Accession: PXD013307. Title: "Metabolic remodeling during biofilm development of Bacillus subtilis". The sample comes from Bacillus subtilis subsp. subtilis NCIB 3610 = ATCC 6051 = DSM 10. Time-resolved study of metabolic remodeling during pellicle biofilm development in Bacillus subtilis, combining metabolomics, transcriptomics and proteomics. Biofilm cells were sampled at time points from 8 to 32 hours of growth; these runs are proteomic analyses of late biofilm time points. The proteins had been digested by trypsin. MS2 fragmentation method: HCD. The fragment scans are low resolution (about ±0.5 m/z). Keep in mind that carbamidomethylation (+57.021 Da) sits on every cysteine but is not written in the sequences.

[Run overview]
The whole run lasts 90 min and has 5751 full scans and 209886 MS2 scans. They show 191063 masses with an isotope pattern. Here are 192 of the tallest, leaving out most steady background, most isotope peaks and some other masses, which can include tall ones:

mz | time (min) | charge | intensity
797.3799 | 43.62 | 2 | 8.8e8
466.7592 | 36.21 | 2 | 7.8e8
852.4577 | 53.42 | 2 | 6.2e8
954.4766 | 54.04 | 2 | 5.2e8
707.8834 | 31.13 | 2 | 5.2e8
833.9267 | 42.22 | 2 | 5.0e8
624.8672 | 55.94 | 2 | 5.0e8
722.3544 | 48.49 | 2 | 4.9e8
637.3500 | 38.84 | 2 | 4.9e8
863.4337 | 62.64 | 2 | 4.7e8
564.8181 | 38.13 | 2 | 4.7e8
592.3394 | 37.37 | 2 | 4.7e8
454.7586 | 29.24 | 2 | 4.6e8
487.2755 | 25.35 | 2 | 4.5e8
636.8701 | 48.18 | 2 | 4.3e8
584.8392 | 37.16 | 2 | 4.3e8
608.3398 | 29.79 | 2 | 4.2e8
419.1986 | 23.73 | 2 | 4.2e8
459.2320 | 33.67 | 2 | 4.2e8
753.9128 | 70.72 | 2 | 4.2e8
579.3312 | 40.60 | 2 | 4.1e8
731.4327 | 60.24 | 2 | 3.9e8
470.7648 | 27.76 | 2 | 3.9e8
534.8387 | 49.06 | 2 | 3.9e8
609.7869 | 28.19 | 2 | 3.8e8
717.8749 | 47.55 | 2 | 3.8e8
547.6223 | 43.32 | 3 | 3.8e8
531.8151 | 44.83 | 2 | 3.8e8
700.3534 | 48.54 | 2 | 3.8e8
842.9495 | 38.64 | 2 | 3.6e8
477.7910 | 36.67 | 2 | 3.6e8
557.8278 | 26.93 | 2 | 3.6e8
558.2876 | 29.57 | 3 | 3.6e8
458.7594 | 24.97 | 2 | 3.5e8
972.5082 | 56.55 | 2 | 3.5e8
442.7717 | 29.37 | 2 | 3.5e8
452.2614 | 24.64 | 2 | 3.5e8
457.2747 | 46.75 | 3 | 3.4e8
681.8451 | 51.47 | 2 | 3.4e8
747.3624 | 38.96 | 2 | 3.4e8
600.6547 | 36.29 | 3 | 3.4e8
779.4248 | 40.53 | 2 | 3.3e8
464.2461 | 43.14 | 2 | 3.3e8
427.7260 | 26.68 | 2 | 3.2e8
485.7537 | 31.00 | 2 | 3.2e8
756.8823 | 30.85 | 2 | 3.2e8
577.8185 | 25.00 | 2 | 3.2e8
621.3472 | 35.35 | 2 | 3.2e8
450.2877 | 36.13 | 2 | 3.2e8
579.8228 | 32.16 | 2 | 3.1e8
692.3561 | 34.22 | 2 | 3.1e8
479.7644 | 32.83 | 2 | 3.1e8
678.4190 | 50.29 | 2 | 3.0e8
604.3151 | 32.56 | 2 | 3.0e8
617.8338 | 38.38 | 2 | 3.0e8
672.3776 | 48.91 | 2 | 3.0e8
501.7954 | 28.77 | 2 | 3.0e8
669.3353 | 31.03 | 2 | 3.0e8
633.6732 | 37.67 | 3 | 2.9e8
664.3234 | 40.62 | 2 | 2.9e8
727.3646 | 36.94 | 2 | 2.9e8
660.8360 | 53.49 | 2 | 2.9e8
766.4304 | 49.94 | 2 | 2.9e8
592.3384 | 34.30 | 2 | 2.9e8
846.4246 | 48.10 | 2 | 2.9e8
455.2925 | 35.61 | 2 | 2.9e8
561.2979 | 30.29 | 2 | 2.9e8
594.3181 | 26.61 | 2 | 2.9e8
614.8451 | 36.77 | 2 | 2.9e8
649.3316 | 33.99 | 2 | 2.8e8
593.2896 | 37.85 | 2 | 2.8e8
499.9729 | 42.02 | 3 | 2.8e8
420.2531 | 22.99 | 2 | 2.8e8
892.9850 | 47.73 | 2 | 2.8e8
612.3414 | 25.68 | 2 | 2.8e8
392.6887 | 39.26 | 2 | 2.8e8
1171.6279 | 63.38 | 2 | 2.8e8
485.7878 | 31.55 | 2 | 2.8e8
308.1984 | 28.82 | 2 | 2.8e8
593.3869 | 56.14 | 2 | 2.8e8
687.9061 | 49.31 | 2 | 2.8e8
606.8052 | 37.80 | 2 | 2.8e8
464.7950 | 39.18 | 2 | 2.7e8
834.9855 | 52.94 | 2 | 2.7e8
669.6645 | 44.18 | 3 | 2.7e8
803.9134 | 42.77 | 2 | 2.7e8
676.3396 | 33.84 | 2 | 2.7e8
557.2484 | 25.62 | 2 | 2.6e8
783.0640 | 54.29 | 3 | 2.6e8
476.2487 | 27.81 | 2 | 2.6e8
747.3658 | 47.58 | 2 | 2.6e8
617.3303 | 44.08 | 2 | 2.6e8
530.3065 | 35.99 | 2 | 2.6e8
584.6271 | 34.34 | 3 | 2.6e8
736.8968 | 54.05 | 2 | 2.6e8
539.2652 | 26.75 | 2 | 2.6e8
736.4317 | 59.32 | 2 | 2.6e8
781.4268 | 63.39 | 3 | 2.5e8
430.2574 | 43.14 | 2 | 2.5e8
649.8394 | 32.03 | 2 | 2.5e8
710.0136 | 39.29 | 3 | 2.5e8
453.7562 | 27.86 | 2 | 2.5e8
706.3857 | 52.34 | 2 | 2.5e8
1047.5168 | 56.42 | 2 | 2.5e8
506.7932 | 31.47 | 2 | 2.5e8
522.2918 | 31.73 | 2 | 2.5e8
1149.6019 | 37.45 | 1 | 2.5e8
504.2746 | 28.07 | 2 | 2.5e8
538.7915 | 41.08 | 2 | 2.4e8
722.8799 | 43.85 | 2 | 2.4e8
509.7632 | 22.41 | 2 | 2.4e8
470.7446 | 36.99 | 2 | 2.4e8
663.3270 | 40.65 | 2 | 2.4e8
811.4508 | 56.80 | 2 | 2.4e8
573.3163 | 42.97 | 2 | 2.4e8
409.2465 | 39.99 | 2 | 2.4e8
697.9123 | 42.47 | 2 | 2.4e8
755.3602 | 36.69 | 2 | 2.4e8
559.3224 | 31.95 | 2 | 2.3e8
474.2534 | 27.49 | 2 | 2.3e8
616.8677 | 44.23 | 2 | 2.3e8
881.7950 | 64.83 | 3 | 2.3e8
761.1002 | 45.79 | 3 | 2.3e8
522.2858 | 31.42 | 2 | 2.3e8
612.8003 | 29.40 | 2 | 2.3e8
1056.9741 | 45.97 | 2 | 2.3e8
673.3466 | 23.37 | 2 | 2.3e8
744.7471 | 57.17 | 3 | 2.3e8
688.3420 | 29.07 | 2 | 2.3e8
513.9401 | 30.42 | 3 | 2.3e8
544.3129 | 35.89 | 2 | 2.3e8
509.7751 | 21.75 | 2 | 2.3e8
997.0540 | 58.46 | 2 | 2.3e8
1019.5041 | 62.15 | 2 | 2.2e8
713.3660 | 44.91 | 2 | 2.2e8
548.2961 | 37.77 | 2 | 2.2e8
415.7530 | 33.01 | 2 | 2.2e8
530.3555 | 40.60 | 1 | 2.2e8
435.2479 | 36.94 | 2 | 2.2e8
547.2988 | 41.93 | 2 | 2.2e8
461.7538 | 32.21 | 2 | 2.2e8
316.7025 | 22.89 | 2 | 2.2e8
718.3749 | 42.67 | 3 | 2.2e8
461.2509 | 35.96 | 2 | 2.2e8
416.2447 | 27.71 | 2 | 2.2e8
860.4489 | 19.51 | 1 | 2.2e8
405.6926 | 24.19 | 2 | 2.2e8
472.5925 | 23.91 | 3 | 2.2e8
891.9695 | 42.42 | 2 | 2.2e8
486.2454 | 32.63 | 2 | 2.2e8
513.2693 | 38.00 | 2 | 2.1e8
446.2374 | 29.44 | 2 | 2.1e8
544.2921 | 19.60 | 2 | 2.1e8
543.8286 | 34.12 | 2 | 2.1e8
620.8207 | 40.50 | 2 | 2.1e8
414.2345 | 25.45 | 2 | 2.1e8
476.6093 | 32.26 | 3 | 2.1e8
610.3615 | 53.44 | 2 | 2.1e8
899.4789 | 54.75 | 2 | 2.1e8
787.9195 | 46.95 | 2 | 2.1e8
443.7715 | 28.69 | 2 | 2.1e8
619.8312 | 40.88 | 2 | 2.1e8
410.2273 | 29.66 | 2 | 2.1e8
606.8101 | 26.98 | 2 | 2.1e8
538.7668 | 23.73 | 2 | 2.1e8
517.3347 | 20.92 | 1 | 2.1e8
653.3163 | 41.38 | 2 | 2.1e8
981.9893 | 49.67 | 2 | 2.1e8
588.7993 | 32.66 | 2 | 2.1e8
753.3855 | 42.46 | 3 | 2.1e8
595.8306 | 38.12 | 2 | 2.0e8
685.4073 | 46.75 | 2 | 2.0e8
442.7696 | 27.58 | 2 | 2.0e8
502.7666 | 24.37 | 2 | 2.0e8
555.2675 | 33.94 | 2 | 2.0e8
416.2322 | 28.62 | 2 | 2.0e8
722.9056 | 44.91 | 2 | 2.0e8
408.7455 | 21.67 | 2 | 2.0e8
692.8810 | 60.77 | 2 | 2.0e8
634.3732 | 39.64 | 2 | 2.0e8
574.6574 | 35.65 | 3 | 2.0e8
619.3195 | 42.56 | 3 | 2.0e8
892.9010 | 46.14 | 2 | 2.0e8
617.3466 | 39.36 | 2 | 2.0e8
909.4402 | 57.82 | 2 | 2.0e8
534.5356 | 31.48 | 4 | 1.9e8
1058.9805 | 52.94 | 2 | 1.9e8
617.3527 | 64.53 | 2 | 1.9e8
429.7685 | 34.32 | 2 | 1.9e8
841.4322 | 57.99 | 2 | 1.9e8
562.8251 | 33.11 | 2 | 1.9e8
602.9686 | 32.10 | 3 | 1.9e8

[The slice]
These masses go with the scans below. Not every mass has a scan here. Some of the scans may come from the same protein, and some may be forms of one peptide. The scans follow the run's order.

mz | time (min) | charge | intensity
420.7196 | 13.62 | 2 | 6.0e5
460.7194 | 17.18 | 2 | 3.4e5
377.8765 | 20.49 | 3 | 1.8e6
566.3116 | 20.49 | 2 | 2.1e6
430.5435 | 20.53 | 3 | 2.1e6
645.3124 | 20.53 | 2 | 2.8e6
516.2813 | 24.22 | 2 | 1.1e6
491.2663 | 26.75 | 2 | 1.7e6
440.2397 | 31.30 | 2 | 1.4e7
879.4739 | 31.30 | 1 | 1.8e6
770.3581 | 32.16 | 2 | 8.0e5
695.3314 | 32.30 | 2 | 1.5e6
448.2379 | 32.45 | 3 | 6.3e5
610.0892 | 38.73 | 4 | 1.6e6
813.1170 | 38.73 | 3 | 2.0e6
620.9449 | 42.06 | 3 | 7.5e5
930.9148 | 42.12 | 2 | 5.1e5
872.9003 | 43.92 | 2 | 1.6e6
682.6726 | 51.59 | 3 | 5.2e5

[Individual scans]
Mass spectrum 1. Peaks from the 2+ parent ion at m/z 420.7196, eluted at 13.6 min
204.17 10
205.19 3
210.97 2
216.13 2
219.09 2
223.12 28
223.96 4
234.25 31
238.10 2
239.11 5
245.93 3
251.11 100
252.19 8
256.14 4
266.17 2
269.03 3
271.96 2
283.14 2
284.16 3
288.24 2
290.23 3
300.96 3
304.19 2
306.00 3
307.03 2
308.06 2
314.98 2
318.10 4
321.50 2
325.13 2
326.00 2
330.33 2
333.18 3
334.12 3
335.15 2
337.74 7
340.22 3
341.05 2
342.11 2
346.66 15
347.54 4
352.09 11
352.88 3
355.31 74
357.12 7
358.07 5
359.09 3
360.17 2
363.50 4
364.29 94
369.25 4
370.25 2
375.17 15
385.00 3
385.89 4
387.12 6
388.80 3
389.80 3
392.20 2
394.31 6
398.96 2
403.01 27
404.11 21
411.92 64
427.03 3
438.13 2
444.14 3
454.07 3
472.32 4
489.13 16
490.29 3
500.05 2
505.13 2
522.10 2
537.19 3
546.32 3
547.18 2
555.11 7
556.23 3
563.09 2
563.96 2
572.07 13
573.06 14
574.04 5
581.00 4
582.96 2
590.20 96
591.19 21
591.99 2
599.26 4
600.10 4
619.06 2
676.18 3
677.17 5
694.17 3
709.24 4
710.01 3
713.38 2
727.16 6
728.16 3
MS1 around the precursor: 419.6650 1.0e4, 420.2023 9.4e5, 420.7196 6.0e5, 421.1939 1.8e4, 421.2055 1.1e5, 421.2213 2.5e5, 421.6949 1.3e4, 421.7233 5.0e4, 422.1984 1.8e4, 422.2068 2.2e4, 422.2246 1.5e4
Assigned peaks: 204.17 (y2) | 318.10 (y3) | 375.17 (y4) | 489.13 (y5) | 590.20 (y6) | 364.29 (y7²⁺) | 251.11 (b2) | 352.09 (b3) | 694.17 (b7) | 709.24 (y7-H2O) | 334.12 (b3-H2O) | 505.13 (b5-H2O) | 677.17 (b7-NH3) | 223.12 (a2) | 411.92 (prec-H2O²⁺) | 490.29 (y5 iso1) | 591.19 (y6 iso1)
Putative IDs:
1) LHTNGNGK - 0.99
Protein: tRNA nuclease WapA (wapA, Q07833)

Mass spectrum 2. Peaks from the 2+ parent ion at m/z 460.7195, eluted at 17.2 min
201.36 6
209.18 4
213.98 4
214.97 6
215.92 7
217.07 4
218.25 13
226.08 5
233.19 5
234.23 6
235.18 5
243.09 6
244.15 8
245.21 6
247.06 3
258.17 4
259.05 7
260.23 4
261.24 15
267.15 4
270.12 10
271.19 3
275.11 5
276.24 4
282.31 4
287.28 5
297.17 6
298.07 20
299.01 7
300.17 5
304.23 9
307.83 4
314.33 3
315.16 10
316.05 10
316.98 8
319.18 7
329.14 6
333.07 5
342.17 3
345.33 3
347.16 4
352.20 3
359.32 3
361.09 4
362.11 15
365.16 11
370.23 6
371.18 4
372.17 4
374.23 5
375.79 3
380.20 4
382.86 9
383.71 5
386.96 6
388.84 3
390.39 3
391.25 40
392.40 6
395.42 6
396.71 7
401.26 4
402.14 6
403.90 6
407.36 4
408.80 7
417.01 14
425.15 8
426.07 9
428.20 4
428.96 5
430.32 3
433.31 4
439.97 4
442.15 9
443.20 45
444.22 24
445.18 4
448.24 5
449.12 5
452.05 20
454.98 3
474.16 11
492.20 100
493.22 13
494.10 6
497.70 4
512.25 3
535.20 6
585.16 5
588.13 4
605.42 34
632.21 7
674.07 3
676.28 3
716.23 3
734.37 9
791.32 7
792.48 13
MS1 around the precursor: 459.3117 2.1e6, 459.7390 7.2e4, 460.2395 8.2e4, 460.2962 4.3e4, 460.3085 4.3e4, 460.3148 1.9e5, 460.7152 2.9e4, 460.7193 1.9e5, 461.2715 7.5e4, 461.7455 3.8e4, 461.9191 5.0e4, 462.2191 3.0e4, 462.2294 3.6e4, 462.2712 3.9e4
Assigned peaks: 304.23 (y2) | 391.25 (y3) | 492.20 (y4) | 605.42 (y5) | 734.37 (y6) | 474.16 (y4-H2O) | 298.07 (b3-H2O) | 512.25 (b5-H2O) | 452.05 (prec-H2O²⁺) | 392.40 (y3 iso1) | 493.22 (y4 iso1)
Putative IDs:
1) EGEITSER - 0.99
Protein: tRNA nuclease WapA (wapA, Q07833)

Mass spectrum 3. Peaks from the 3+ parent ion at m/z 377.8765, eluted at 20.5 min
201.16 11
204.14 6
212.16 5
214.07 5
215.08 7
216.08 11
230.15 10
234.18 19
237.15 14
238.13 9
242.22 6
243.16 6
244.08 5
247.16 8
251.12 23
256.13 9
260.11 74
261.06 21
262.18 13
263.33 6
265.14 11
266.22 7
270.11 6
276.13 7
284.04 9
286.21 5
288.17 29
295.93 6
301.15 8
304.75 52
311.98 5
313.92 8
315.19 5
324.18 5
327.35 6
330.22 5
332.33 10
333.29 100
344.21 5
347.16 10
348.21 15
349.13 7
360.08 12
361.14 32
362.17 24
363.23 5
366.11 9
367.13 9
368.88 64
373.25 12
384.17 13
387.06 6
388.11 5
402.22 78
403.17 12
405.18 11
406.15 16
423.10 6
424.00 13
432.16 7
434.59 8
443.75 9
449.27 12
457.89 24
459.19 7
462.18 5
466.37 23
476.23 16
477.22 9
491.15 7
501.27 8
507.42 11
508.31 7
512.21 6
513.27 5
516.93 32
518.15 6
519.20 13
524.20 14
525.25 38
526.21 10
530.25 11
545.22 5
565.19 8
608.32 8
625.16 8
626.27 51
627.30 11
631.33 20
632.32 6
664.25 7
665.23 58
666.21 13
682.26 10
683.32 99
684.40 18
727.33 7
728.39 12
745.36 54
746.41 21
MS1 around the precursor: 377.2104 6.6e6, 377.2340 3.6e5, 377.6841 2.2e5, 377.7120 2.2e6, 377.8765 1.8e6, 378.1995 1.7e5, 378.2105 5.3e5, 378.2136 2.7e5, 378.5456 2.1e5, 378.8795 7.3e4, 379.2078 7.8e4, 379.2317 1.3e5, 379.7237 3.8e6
Assigned peaks: 234.18 (y2) | 402.22 (y4) | 530.25 (y5) | 631.33 (y6) | 745.36 (y7) | 373.25 (y7²⁺) | 466.37 (y8²⁺) | 516.93 (y9²⁺) | 201.16 (b2) | 501.27 (b4) | 216.08 (y2-H2O) | 384.17 (y4-H2O) | 403.17 (y4 iso1) | 632.32 (y6 iso1) | 746.41 (y7 iso1)
Putative IDs:
1) VTWNTKPASK - 0.99
Protein: tRNA nuclease WapA (wapA, Q07833)

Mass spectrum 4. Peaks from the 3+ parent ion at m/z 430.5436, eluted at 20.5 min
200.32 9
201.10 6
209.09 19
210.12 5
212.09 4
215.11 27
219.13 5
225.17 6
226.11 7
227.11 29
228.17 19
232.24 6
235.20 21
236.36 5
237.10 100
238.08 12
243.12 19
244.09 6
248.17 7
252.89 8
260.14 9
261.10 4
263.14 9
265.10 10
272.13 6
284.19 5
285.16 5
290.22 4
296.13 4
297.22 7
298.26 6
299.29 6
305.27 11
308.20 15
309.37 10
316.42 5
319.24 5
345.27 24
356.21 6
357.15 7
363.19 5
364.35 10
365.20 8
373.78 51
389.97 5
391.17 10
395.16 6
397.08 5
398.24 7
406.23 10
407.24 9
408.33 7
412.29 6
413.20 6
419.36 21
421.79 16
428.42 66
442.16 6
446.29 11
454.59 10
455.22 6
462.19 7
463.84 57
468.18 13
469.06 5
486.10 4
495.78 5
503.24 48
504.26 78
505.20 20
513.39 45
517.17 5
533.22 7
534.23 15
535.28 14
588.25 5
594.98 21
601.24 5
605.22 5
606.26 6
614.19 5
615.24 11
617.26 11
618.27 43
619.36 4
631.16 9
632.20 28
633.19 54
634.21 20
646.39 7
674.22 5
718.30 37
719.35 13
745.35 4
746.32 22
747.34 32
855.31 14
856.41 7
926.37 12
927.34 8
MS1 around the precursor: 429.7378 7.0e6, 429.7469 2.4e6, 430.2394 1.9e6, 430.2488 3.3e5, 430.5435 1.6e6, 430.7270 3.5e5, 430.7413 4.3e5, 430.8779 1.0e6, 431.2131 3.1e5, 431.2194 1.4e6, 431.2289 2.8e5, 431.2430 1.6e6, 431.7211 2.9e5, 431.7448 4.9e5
Assigned peaks: 248.17 (y2) | 305.27 (y3) | 468.18 (y4) | 631.16 (y5) | 718.30 (y6) | 855.31 (y7) | 428.42 (y7²⁺) | 926.37 (y8) | 463.84 (y8²⁺) | 513.39 (y9²⁺) | 594.98 (y10²⁺) | 265.10 (b2) | 364.35 (b3) | 237.10 (a2) | 469.06 (y4 iso1) | 719.35 (y6 iso1) | 856.41 (y7 iso1) | 927.34 (y8 iso1)
Putative IDs:
1) TYVAHSYYGTK - 0.99
Protein: tRNA nuclease WapA (wapA, Q07833)

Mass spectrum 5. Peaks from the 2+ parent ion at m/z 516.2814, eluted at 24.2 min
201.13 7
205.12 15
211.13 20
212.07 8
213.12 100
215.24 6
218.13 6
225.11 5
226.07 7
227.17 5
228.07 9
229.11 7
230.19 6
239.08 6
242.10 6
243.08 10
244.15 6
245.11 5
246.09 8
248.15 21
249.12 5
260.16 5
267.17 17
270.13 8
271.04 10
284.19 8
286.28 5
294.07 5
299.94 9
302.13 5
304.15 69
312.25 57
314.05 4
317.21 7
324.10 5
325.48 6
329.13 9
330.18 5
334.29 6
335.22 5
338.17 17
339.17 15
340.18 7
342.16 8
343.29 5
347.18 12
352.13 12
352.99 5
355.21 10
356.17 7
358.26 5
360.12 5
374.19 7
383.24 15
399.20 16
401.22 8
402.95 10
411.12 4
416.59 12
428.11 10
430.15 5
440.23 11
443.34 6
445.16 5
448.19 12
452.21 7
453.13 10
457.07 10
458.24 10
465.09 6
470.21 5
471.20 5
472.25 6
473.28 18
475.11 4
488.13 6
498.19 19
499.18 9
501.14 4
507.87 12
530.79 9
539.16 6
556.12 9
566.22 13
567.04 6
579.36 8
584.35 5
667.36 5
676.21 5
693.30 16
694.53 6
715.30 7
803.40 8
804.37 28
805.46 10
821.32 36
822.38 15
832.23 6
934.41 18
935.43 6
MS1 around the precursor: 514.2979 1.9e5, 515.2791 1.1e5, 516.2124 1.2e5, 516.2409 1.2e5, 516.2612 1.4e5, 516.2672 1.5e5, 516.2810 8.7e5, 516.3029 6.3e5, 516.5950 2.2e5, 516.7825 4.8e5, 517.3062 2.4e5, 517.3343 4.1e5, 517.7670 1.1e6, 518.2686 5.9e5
Assigned peaks: 248.15 (y2) | 347.18 (y3) | 448.19 (y4) | 579.36 (y5) | 693.30 (y6) | 821.32 (y7) | 934.41 (y8) | 211.13 (b2) | 339.17 (b3) | 453.13 (b4) | 584.35 (b5) | 329.13 (y3-H2O) | 803.40 (y7-H2O) | 804.37 (y7-NH3) | 566.22 (b5-H2O) | 667.36 (b6-H2O) | 567.04 (b5-H2O iso1) | 805.46 (y7-NH3 iso1) | 822.38 (y7 iso1) | 935.43 (y8 iso1)
Putative IDs:
1) PIQNMTVTK - 0.99
Protein: tRNA nuclease WapA (wapA, Q07833)

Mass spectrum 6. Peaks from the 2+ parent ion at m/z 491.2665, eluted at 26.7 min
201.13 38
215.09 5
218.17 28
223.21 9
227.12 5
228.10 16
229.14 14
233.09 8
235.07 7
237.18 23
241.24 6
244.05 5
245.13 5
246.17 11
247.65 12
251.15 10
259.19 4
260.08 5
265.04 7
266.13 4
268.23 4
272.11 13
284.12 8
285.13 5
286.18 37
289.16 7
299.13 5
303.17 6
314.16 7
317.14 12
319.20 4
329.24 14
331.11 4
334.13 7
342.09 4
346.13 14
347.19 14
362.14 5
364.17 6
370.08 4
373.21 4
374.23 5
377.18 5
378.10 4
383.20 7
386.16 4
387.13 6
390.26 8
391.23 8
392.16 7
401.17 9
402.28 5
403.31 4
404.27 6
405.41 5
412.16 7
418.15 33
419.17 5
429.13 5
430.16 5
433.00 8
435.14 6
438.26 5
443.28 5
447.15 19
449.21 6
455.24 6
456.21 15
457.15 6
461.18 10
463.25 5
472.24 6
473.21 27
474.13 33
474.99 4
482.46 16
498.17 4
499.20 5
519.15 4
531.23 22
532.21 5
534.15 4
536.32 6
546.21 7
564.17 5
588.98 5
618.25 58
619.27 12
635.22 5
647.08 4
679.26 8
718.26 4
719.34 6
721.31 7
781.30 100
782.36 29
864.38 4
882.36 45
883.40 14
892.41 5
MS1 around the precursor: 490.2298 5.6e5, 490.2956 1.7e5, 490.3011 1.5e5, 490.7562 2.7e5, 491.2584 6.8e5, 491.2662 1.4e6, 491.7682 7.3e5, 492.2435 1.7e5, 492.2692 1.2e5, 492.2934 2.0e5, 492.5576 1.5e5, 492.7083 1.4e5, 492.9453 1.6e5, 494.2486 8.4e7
Assigned peaks: 218.17 (y2) | 347.19 (y3) | 418.15 (y4) | 531.23 (y5) | 618.25 (y6) | 781.30 (y7) | 391.23 (y7²⁺) | 882.36 (y8) | 201.13 (b2) | 364.17 (b3) | 564.17 (b5) | 635.22 (b6) | 401.17 (y4-NH3) | 864.38 (y8-H2O) | 346.13 (b3-H2O) | 546.21 (b5-H2O) | 482.46 (prec-H2O²⁺) | 419.17 (y4 iso1) | 532.21 (y5 iso1) | 619.27 (y6 iso1) | 782.36 (y7 iso1) | 883.40 (y8 iso1)
Putative IDs:
1) VTYSLAEAK - 0.99
Protein: tRNA nuclease WapA (wapA, Q07833)

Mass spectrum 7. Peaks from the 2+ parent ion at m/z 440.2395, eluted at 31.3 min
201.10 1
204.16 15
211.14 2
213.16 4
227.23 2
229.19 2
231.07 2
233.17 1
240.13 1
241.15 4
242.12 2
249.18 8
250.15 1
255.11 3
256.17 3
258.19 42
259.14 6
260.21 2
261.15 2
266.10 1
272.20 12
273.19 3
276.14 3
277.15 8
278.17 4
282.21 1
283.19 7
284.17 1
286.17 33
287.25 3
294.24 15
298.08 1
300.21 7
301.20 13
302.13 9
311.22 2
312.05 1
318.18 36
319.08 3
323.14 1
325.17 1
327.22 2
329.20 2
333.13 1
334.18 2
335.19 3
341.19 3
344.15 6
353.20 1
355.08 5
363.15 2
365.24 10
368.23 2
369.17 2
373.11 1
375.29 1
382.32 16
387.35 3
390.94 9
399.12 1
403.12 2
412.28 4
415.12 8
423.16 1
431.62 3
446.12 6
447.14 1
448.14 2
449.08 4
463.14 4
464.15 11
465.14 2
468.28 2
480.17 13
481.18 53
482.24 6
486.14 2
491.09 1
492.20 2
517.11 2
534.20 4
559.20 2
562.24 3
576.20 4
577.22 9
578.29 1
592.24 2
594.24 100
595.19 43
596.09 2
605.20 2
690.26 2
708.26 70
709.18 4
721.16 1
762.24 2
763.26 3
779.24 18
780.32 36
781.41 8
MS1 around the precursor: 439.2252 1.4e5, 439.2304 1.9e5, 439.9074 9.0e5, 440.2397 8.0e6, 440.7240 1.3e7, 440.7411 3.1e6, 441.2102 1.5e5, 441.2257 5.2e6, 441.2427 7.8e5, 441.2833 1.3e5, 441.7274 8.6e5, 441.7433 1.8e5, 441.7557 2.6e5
Assigned peaks: 204.16 (y2) | 318.18 (y3) | 481.18 (y4) | 241.15 (y4²⁺) | 594.24 (y5) | 780.32 (y6) | 390.94 (y6²⁺) | 286.17 (b2) | 562.24 (b4) | 300.21 (y3-H2O) | 301.20 (y3-NH3) | 464.15 (y4-NH3) | 577.22 (y5-NH3) | 258.19 (a2) | 465.14 (y4-NH3 iso1) | 482.24 (y4 iso1) | 578.29 (y5-NH3 iso1) | 595.19 (y5 iso1) | 781.41 (y6 iso1)
Putative IDs:
1) VWIYNGK - 0.98
Protein: tRNA nuclease WapA (wapA, Q07833)

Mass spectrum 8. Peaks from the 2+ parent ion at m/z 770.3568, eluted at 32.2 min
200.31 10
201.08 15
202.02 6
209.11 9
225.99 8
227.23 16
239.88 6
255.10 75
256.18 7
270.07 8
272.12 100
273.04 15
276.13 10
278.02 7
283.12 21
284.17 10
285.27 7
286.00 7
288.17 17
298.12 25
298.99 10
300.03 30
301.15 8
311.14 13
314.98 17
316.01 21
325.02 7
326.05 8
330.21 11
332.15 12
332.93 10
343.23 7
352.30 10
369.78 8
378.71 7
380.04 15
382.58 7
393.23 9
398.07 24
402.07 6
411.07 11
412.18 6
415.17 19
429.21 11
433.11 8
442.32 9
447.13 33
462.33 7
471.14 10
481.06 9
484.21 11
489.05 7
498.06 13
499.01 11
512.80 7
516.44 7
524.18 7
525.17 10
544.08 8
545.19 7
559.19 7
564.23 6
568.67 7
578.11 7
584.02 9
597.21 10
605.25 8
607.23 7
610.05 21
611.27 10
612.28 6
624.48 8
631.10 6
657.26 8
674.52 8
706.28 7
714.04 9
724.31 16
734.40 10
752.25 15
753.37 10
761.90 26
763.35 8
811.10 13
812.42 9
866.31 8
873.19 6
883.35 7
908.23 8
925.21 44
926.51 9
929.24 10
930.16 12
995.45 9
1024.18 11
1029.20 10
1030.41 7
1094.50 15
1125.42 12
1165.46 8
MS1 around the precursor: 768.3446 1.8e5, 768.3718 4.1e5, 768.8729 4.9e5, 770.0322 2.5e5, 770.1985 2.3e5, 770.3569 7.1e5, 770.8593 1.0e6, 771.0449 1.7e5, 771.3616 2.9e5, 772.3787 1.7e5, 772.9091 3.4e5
Assigned peaks: 332.15 (y3) | 447.13 (y4) | 610.05 (y5) | 724.31 (y6) | 811.10 (y7) | 925.21 (y8) | 1024.18 (y9) | 512.80 (y9²⁺) | 1125.42 (y10) | 300.03 (b2) | 415.17 (b3) | 930.16 (b8) | 201.08 (y2-NH3) | 314.98 (y3-NH3) | 706.28 (y6-H2O) | 908.23 (y8-NH3) | 498.06 (b4-H2O) | 597.21 (b5-H2O) | 272.12 (a2)
Putative IDs:
1) WLDTVNSNYDNAK - 0.99
Protein: tRNA nuclease WapA (wapA, Q07833)

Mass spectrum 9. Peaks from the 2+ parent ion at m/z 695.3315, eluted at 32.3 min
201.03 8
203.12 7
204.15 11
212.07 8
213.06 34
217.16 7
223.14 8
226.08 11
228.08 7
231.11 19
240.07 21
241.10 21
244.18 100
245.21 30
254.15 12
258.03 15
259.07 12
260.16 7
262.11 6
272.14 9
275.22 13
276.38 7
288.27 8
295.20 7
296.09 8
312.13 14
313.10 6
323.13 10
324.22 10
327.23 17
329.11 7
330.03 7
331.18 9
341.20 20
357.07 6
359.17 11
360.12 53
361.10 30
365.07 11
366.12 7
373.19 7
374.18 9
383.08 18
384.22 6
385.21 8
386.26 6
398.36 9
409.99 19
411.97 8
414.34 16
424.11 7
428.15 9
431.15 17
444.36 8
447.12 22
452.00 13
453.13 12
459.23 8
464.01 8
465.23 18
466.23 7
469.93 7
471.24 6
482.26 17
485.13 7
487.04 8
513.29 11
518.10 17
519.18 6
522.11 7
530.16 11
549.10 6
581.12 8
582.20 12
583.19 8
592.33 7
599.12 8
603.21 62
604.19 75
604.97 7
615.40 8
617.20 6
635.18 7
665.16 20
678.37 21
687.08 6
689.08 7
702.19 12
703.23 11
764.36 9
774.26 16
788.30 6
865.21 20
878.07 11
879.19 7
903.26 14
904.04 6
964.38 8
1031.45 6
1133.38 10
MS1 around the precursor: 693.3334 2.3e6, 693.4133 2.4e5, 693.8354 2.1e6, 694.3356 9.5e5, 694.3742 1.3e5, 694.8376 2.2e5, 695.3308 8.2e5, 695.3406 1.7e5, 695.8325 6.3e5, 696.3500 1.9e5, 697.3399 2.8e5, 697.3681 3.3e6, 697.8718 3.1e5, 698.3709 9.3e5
Assigned peaks: 244.18 (y2) | 603.21 (y5) | 702.19 (y6) | 258.03 (b2) | 617.20 (b5) | 226.08 (y2-H2O) | 240.07 (b2-H2O) | 471.24 (b4-NH3) | 599.12 (b5-H2O) | 331.18 (a3) | 341.20 (b3-H2O or y3-H2O) | 359.17 (y3 or b3)
Putative IDs:
1) EQTEEAVPFDPK - 0.99
Protein: tRNA nuclease WapA (wapA, Q07833)

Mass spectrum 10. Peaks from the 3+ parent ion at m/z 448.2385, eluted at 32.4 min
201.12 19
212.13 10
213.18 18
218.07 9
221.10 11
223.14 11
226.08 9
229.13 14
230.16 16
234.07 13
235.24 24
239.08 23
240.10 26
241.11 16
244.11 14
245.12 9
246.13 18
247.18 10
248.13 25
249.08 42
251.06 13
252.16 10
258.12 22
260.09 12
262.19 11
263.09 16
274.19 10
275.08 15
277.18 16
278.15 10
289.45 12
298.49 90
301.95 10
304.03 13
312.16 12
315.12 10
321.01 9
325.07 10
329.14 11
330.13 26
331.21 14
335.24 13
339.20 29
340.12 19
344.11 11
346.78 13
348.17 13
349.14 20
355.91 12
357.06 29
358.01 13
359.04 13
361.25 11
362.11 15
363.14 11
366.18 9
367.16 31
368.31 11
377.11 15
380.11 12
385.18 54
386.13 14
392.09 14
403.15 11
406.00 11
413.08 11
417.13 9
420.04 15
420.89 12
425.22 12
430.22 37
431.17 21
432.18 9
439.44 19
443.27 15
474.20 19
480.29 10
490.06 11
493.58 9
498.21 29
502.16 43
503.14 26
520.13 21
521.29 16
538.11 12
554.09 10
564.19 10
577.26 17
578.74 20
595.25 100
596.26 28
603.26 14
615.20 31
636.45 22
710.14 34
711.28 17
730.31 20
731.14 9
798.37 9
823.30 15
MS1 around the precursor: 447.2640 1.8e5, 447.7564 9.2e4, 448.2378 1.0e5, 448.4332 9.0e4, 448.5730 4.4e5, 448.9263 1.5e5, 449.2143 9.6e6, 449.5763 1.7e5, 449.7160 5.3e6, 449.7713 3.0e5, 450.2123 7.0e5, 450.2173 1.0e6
Assigned peaks: 248.13 (y2) | 385.18 (y3) | 498.21 (y4) | 595.25 (y5) | 298.49 (y5²⁺) | 823.30 (y7) | 258.12 (b2) | 357.06 (b3) | 520.13 (b4) | 367.16 (y3-H2O) | 502.16 (b4-H2O) | 615.20 (b5-H2O) | 329.14 (a3) | 368.31 (y3-H2O iso1) | 386.13 (y3 iso1) | 596.26 (y5 iso1)
Putative IDs:
1) QEVYLDPIHTK - 0.99
Protein: tRNA nuclease WapA (wapA, Q07833)

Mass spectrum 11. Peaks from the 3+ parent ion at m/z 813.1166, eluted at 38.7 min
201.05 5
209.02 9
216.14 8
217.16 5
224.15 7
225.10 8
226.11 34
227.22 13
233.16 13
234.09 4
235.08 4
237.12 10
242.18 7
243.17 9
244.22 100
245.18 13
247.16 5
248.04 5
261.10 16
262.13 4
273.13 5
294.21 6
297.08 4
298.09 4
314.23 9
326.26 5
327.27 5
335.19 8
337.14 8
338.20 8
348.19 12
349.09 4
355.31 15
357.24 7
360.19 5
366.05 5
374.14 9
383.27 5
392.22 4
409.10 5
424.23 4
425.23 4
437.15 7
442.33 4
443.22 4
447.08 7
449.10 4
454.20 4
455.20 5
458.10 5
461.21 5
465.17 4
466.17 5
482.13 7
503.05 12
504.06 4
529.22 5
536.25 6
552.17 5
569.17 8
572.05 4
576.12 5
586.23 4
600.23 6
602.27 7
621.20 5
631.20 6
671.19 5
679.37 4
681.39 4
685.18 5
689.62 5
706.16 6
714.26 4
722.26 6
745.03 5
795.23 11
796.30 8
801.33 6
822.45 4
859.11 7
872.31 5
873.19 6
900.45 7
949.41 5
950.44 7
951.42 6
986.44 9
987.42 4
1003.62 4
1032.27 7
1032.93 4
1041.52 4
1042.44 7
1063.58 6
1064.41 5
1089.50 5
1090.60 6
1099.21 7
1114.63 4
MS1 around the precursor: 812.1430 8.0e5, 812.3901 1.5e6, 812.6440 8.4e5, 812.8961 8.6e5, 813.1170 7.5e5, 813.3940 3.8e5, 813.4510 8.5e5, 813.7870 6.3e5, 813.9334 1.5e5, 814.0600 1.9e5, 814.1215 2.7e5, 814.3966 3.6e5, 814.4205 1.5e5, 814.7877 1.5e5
Assigned peaks: 244.22 (y2) | 357.24 (y3) | 950.44 (y8) | 1063.58 (y9) | 242.18 (b2) | 355.31 (b3) | 442.33 (b4) | 529.22 (b5) | 986.44 (b10) | 1114.63 (b11) | 226.11 (y2-H2O) | 951.42 (y8 iso1) | 987.42 (b10 iso1) | 1064.41 (y9 iso1)
Putative IDs:
1) KLISSANSANKPYIEVTYTIPK - 0.99
Protein: tRNA nuclease WapA (wapA, Q07833)

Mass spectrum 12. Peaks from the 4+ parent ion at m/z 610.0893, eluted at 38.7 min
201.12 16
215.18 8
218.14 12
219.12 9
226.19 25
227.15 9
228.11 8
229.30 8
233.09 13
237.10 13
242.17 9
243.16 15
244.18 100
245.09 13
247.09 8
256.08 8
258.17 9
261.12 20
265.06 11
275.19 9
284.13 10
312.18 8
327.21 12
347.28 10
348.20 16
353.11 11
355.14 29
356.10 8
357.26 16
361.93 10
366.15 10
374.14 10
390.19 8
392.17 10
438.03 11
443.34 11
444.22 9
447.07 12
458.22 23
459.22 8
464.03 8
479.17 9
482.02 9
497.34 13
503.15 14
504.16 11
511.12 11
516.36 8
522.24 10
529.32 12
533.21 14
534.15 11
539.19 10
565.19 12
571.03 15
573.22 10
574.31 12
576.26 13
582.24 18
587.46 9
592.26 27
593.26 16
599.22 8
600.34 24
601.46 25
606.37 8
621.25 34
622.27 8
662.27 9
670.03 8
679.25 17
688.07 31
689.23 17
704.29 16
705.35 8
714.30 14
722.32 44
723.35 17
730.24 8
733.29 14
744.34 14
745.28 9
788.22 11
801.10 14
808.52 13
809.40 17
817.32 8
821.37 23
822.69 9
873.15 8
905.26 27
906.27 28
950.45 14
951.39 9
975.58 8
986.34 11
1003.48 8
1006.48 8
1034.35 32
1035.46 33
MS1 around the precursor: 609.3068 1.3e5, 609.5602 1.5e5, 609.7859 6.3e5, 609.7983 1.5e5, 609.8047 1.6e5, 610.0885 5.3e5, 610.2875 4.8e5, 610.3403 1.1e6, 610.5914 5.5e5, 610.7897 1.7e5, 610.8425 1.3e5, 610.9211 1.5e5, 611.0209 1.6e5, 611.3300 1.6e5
The same neutral mass as scan 11, in a different charge state and at about the same time. Shared peaks include that scan's b2, b3, b5, y2, y3 and y8.
Assigned peaks: 244.18 (y2) | 357.26 (y3) | 458.22 (y4) | 621.25 (y5) | 722.32 (y6) | 821.37 (y7) | 950.45 (y8) | 662.27 (y11²⁺) | 242.17 (b2) | 355.14 (b3) | 529.32 (b5) | 265.06 (b5²⁺) | 600.34 (b6) | 714.30 (b7) | 688.07 (b13²⁺) | 744.34 (b14²⁺) | 704.29 (y6-H2O) | 582.24 (b6-H2O) | 327.21 (a3) | 356.10 (b3 iso1) | 459.22 (y4 iso1) | 622.27 (y5 iso1) | 723.35 (y6 iso1) | 951.39 (y8 iso1)
Putative IDs:
1) KLISSANSANKPYIEVTYTIPK - 0.99
Protein: tRNA nuclease WapA (wapA, Q07833)

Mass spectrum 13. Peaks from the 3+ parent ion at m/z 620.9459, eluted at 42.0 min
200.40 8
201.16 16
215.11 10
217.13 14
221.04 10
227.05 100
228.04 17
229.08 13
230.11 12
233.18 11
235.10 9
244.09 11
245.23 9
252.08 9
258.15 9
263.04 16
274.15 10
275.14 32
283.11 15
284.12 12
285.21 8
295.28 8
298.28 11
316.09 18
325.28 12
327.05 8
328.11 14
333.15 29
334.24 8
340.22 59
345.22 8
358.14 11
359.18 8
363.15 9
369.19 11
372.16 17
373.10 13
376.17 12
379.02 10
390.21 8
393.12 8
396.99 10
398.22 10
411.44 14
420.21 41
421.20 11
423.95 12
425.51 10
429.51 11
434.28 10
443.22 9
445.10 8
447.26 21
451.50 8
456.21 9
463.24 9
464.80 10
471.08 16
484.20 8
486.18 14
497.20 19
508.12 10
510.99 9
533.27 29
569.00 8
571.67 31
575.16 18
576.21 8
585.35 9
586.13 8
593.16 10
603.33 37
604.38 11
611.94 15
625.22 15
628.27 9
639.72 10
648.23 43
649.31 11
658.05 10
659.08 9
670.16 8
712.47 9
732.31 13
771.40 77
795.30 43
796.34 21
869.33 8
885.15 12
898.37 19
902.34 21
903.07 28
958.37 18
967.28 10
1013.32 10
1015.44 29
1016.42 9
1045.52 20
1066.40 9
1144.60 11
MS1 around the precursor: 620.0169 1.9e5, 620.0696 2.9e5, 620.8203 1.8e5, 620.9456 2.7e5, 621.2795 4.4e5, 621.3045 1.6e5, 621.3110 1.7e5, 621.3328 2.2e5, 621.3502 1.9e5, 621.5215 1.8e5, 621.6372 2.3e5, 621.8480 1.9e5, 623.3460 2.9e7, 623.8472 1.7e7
Assigned peaks: 333.15 (y2) | 420.21 (y3) | 533.27 (y4) | 648.23 (y5) | 795.30 (y6) | 958.37 (y7) | 1015.44 (y8) | 508.12 (y8²⁺) | 235.10 (b2) | 372.16 (b3) | 486.18 (b4) | 1066.40 (b10) | 316.09 (y2-NH3) | 421.20 (y3 iso1) | 649.31 (y5 iso1) | 796.34 (y6 iso1) | 1016.42 (y8 iso1)
Putative IDs:
1) AYHNGDSTGYFDISWK - 0.99
Protein: tRNA nuclease WapA (wapA, Q07833)

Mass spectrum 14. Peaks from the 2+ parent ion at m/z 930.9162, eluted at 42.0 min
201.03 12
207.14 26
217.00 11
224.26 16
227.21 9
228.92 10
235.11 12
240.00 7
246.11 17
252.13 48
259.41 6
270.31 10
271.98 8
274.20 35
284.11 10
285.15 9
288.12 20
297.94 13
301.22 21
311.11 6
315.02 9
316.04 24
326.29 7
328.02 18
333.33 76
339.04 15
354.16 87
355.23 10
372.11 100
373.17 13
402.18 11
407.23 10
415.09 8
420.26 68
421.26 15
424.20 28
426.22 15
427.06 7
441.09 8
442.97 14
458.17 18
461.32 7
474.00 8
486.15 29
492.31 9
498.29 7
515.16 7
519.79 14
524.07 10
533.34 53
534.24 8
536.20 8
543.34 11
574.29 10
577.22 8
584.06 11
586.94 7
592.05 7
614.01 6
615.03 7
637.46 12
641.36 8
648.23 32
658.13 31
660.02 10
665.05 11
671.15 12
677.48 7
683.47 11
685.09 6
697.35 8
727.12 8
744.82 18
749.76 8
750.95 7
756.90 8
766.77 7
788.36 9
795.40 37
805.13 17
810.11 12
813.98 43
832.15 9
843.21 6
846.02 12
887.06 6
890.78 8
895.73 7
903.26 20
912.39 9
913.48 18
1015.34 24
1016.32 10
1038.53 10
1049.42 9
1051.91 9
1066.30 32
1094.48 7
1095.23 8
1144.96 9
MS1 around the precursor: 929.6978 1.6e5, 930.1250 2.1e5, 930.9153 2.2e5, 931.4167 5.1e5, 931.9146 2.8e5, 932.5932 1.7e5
The same neutral mass as scan 13, in a different charge state and at about the same time. The peaks in common include scan 13's b4, b10, y2, y3, y4, y5, y6 and y8.
Assigned peaks: 333.33 (y2) | 420.26 (y3) | 533.34 (y4) | 648.23 (y5) | 795.40 (y6) | 1015.34 (y8) | 660.02 (y11²⁺) | 813.98 (y14²⁺) | 235.11 (b2) | 372.11 (b3) | 486.15 (b4) | 543.34 (b5) | 658.13 (b6) | 903.26 (b9) | 1066.30 (b10) | 315.02 (y2-H2O) | 402.18 (y3-H2O) | 217.00 (b2-H2O) | 354.16 (b3-H2O) | 727.12 (b7-H2O) | 1049.42 (b10-NH3) | 207.14 (a2) | 458.17 (a4) | 355.23 (b3-H2O iso1) | 373.17 (b3 iso1) | 421.26 (y3 iso1) | 534.24 (y4 iso1) | 1016.32 (y8 iso1)
Putative IDs:
1) AYHNGDSTGYFDISWK - 0.99
Protein: tRNA nuclease WapA (wapA, Q07833)

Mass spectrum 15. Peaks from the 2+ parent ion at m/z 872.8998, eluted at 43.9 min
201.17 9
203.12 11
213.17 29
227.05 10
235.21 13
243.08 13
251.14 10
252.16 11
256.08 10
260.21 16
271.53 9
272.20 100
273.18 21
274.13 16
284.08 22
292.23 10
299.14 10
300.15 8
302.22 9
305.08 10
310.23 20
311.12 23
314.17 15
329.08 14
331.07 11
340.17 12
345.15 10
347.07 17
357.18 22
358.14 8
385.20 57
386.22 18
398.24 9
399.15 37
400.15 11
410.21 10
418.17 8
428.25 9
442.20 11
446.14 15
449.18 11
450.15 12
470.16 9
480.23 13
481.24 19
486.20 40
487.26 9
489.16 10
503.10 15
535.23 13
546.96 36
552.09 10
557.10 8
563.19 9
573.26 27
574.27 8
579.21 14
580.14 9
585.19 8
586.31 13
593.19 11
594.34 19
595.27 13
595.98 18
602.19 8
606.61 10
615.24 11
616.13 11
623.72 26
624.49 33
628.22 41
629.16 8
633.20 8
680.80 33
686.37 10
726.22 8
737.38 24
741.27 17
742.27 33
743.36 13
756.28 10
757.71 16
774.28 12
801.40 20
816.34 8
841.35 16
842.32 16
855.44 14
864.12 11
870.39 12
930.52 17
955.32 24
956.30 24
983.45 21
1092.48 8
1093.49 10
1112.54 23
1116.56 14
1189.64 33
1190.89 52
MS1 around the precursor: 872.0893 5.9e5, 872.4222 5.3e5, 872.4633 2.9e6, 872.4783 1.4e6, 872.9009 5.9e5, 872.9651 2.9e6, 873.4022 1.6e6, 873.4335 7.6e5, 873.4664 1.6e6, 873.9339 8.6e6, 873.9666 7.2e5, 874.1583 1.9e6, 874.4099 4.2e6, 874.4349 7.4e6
Assigned peaks: 260.21 (y2) | 486.20 (y4) | 573.26 (y5) | 686.37 (y6) | 801.40 (y7) | 930.52 (y8) | 1116.56 (y9) | 213.17 (b2-H2O) | 310.23 (b3-H2O) | 203.12 (a2) | 864.12 (prec-H2O²⁺) | 487.26 (y4 iso1) | 574.27 (y5 iso1)
Putative IDs:
1) ETPDADWEDISPELK - 0.90
Protein: tRNA nuclease WapA (wapA, Q07833)

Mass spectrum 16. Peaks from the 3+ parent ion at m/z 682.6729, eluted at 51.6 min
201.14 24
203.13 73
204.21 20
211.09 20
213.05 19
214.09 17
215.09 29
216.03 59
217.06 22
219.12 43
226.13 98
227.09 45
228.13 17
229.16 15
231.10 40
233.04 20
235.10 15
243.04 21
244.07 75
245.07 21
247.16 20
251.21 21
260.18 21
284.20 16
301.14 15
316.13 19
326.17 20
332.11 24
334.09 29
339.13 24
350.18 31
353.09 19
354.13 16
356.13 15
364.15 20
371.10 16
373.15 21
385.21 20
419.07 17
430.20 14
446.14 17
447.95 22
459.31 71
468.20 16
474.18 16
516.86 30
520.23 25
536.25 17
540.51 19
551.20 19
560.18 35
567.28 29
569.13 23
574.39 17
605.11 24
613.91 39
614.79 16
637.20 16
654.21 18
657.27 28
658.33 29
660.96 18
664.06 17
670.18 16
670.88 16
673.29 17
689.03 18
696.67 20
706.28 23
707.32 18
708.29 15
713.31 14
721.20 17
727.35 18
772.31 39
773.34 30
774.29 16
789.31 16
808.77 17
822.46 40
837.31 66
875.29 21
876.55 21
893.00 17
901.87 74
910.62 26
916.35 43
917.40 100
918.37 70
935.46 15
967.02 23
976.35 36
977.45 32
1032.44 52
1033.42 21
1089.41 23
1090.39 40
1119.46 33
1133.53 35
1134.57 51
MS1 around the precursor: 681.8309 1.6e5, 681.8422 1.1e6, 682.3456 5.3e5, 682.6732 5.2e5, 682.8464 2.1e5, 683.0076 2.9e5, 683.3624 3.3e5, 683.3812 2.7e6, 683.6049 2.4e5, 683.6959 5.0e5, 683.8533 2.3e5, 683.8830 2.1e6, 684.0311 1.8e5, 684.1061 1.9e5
Assigned peaks: 260.18 (y2) | 446.14 (y3) | 560.18 (y4) | 875.29 (y7) | 976.35 (y8) | 1089.41 (y9) | 613.91 (y10²⁺) | 837.31 (y14²⁺) | 901.87 (y15²⁺) | 244.07 (b2) | 373.15 (b3) | 430.20 (b4) | 706.28 (b6) | 216.03 (a2)
Putative IDs:
1) NEEGYLLHLTADENWLK picked at isotope +1 - 0.98
Protein: tRNA nuclease WapA (wapA, Q07833)

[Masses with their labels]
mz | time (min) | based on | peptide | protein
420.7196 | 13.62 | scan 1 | LHTNGNGK | wapA
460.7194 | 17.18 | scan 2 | EGEITSER | wapA
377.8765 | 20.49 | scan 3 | VTWNTKPASK | wapA
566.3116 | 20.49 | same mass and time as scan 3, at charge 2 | VTWNTKPASK | wapA
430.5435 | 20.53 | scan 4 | TYVAHSYYGTK | wapA
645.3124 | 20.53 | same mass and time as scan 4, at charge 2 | TYVAHSYYGTK | wapA
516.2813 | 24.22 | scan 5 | PIQNMTVTK | wapA
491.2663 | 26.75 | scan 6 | VTYSLAEAK | wapA
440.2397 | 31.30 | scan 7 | VWIYNGK | wapA
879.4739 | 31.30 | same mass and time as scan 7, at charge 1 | VWIYNGK | wapA
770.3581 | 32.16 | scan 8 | WLDTVNSNYDNAK | wapA
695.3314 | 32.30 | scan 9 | EQTEEAVPFDPK | wapA
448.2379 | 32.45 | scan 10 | QEVYLDPIHTK | wapA
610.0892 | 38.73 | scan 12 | KLISSANSANKPYIEVTYTIPK | wapA
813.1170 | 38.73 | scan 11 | KLISSANSANKPYIEVTYTIPK | wapA
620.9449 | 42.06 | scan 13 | AYHNGDSTGYFDISWK | wapA
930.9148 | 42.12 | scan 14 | AYHNGDSTGYFDISWK | wapA
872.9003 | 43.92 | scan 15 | ETPDADWEDISPELK | wapA
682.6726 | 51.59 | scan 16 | NEEGYLLHLTADENWLK picked at isotope +1 | wapA

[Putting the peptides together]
- Scans 1, 2, 3, 4, 5, 6, 7, 8, 9, 10, 11, 12, 13, 14, 15 and 16: 14 peptides of tRNA nuclease WapA (wapA, Q07833). These scans cover residues 55-66, 71-78, 94-119, 156-164, 283-299, 371-379, 384-394, 399-421, 456-463, 468-489, 497-512 and 522-528 of its 2334 residues.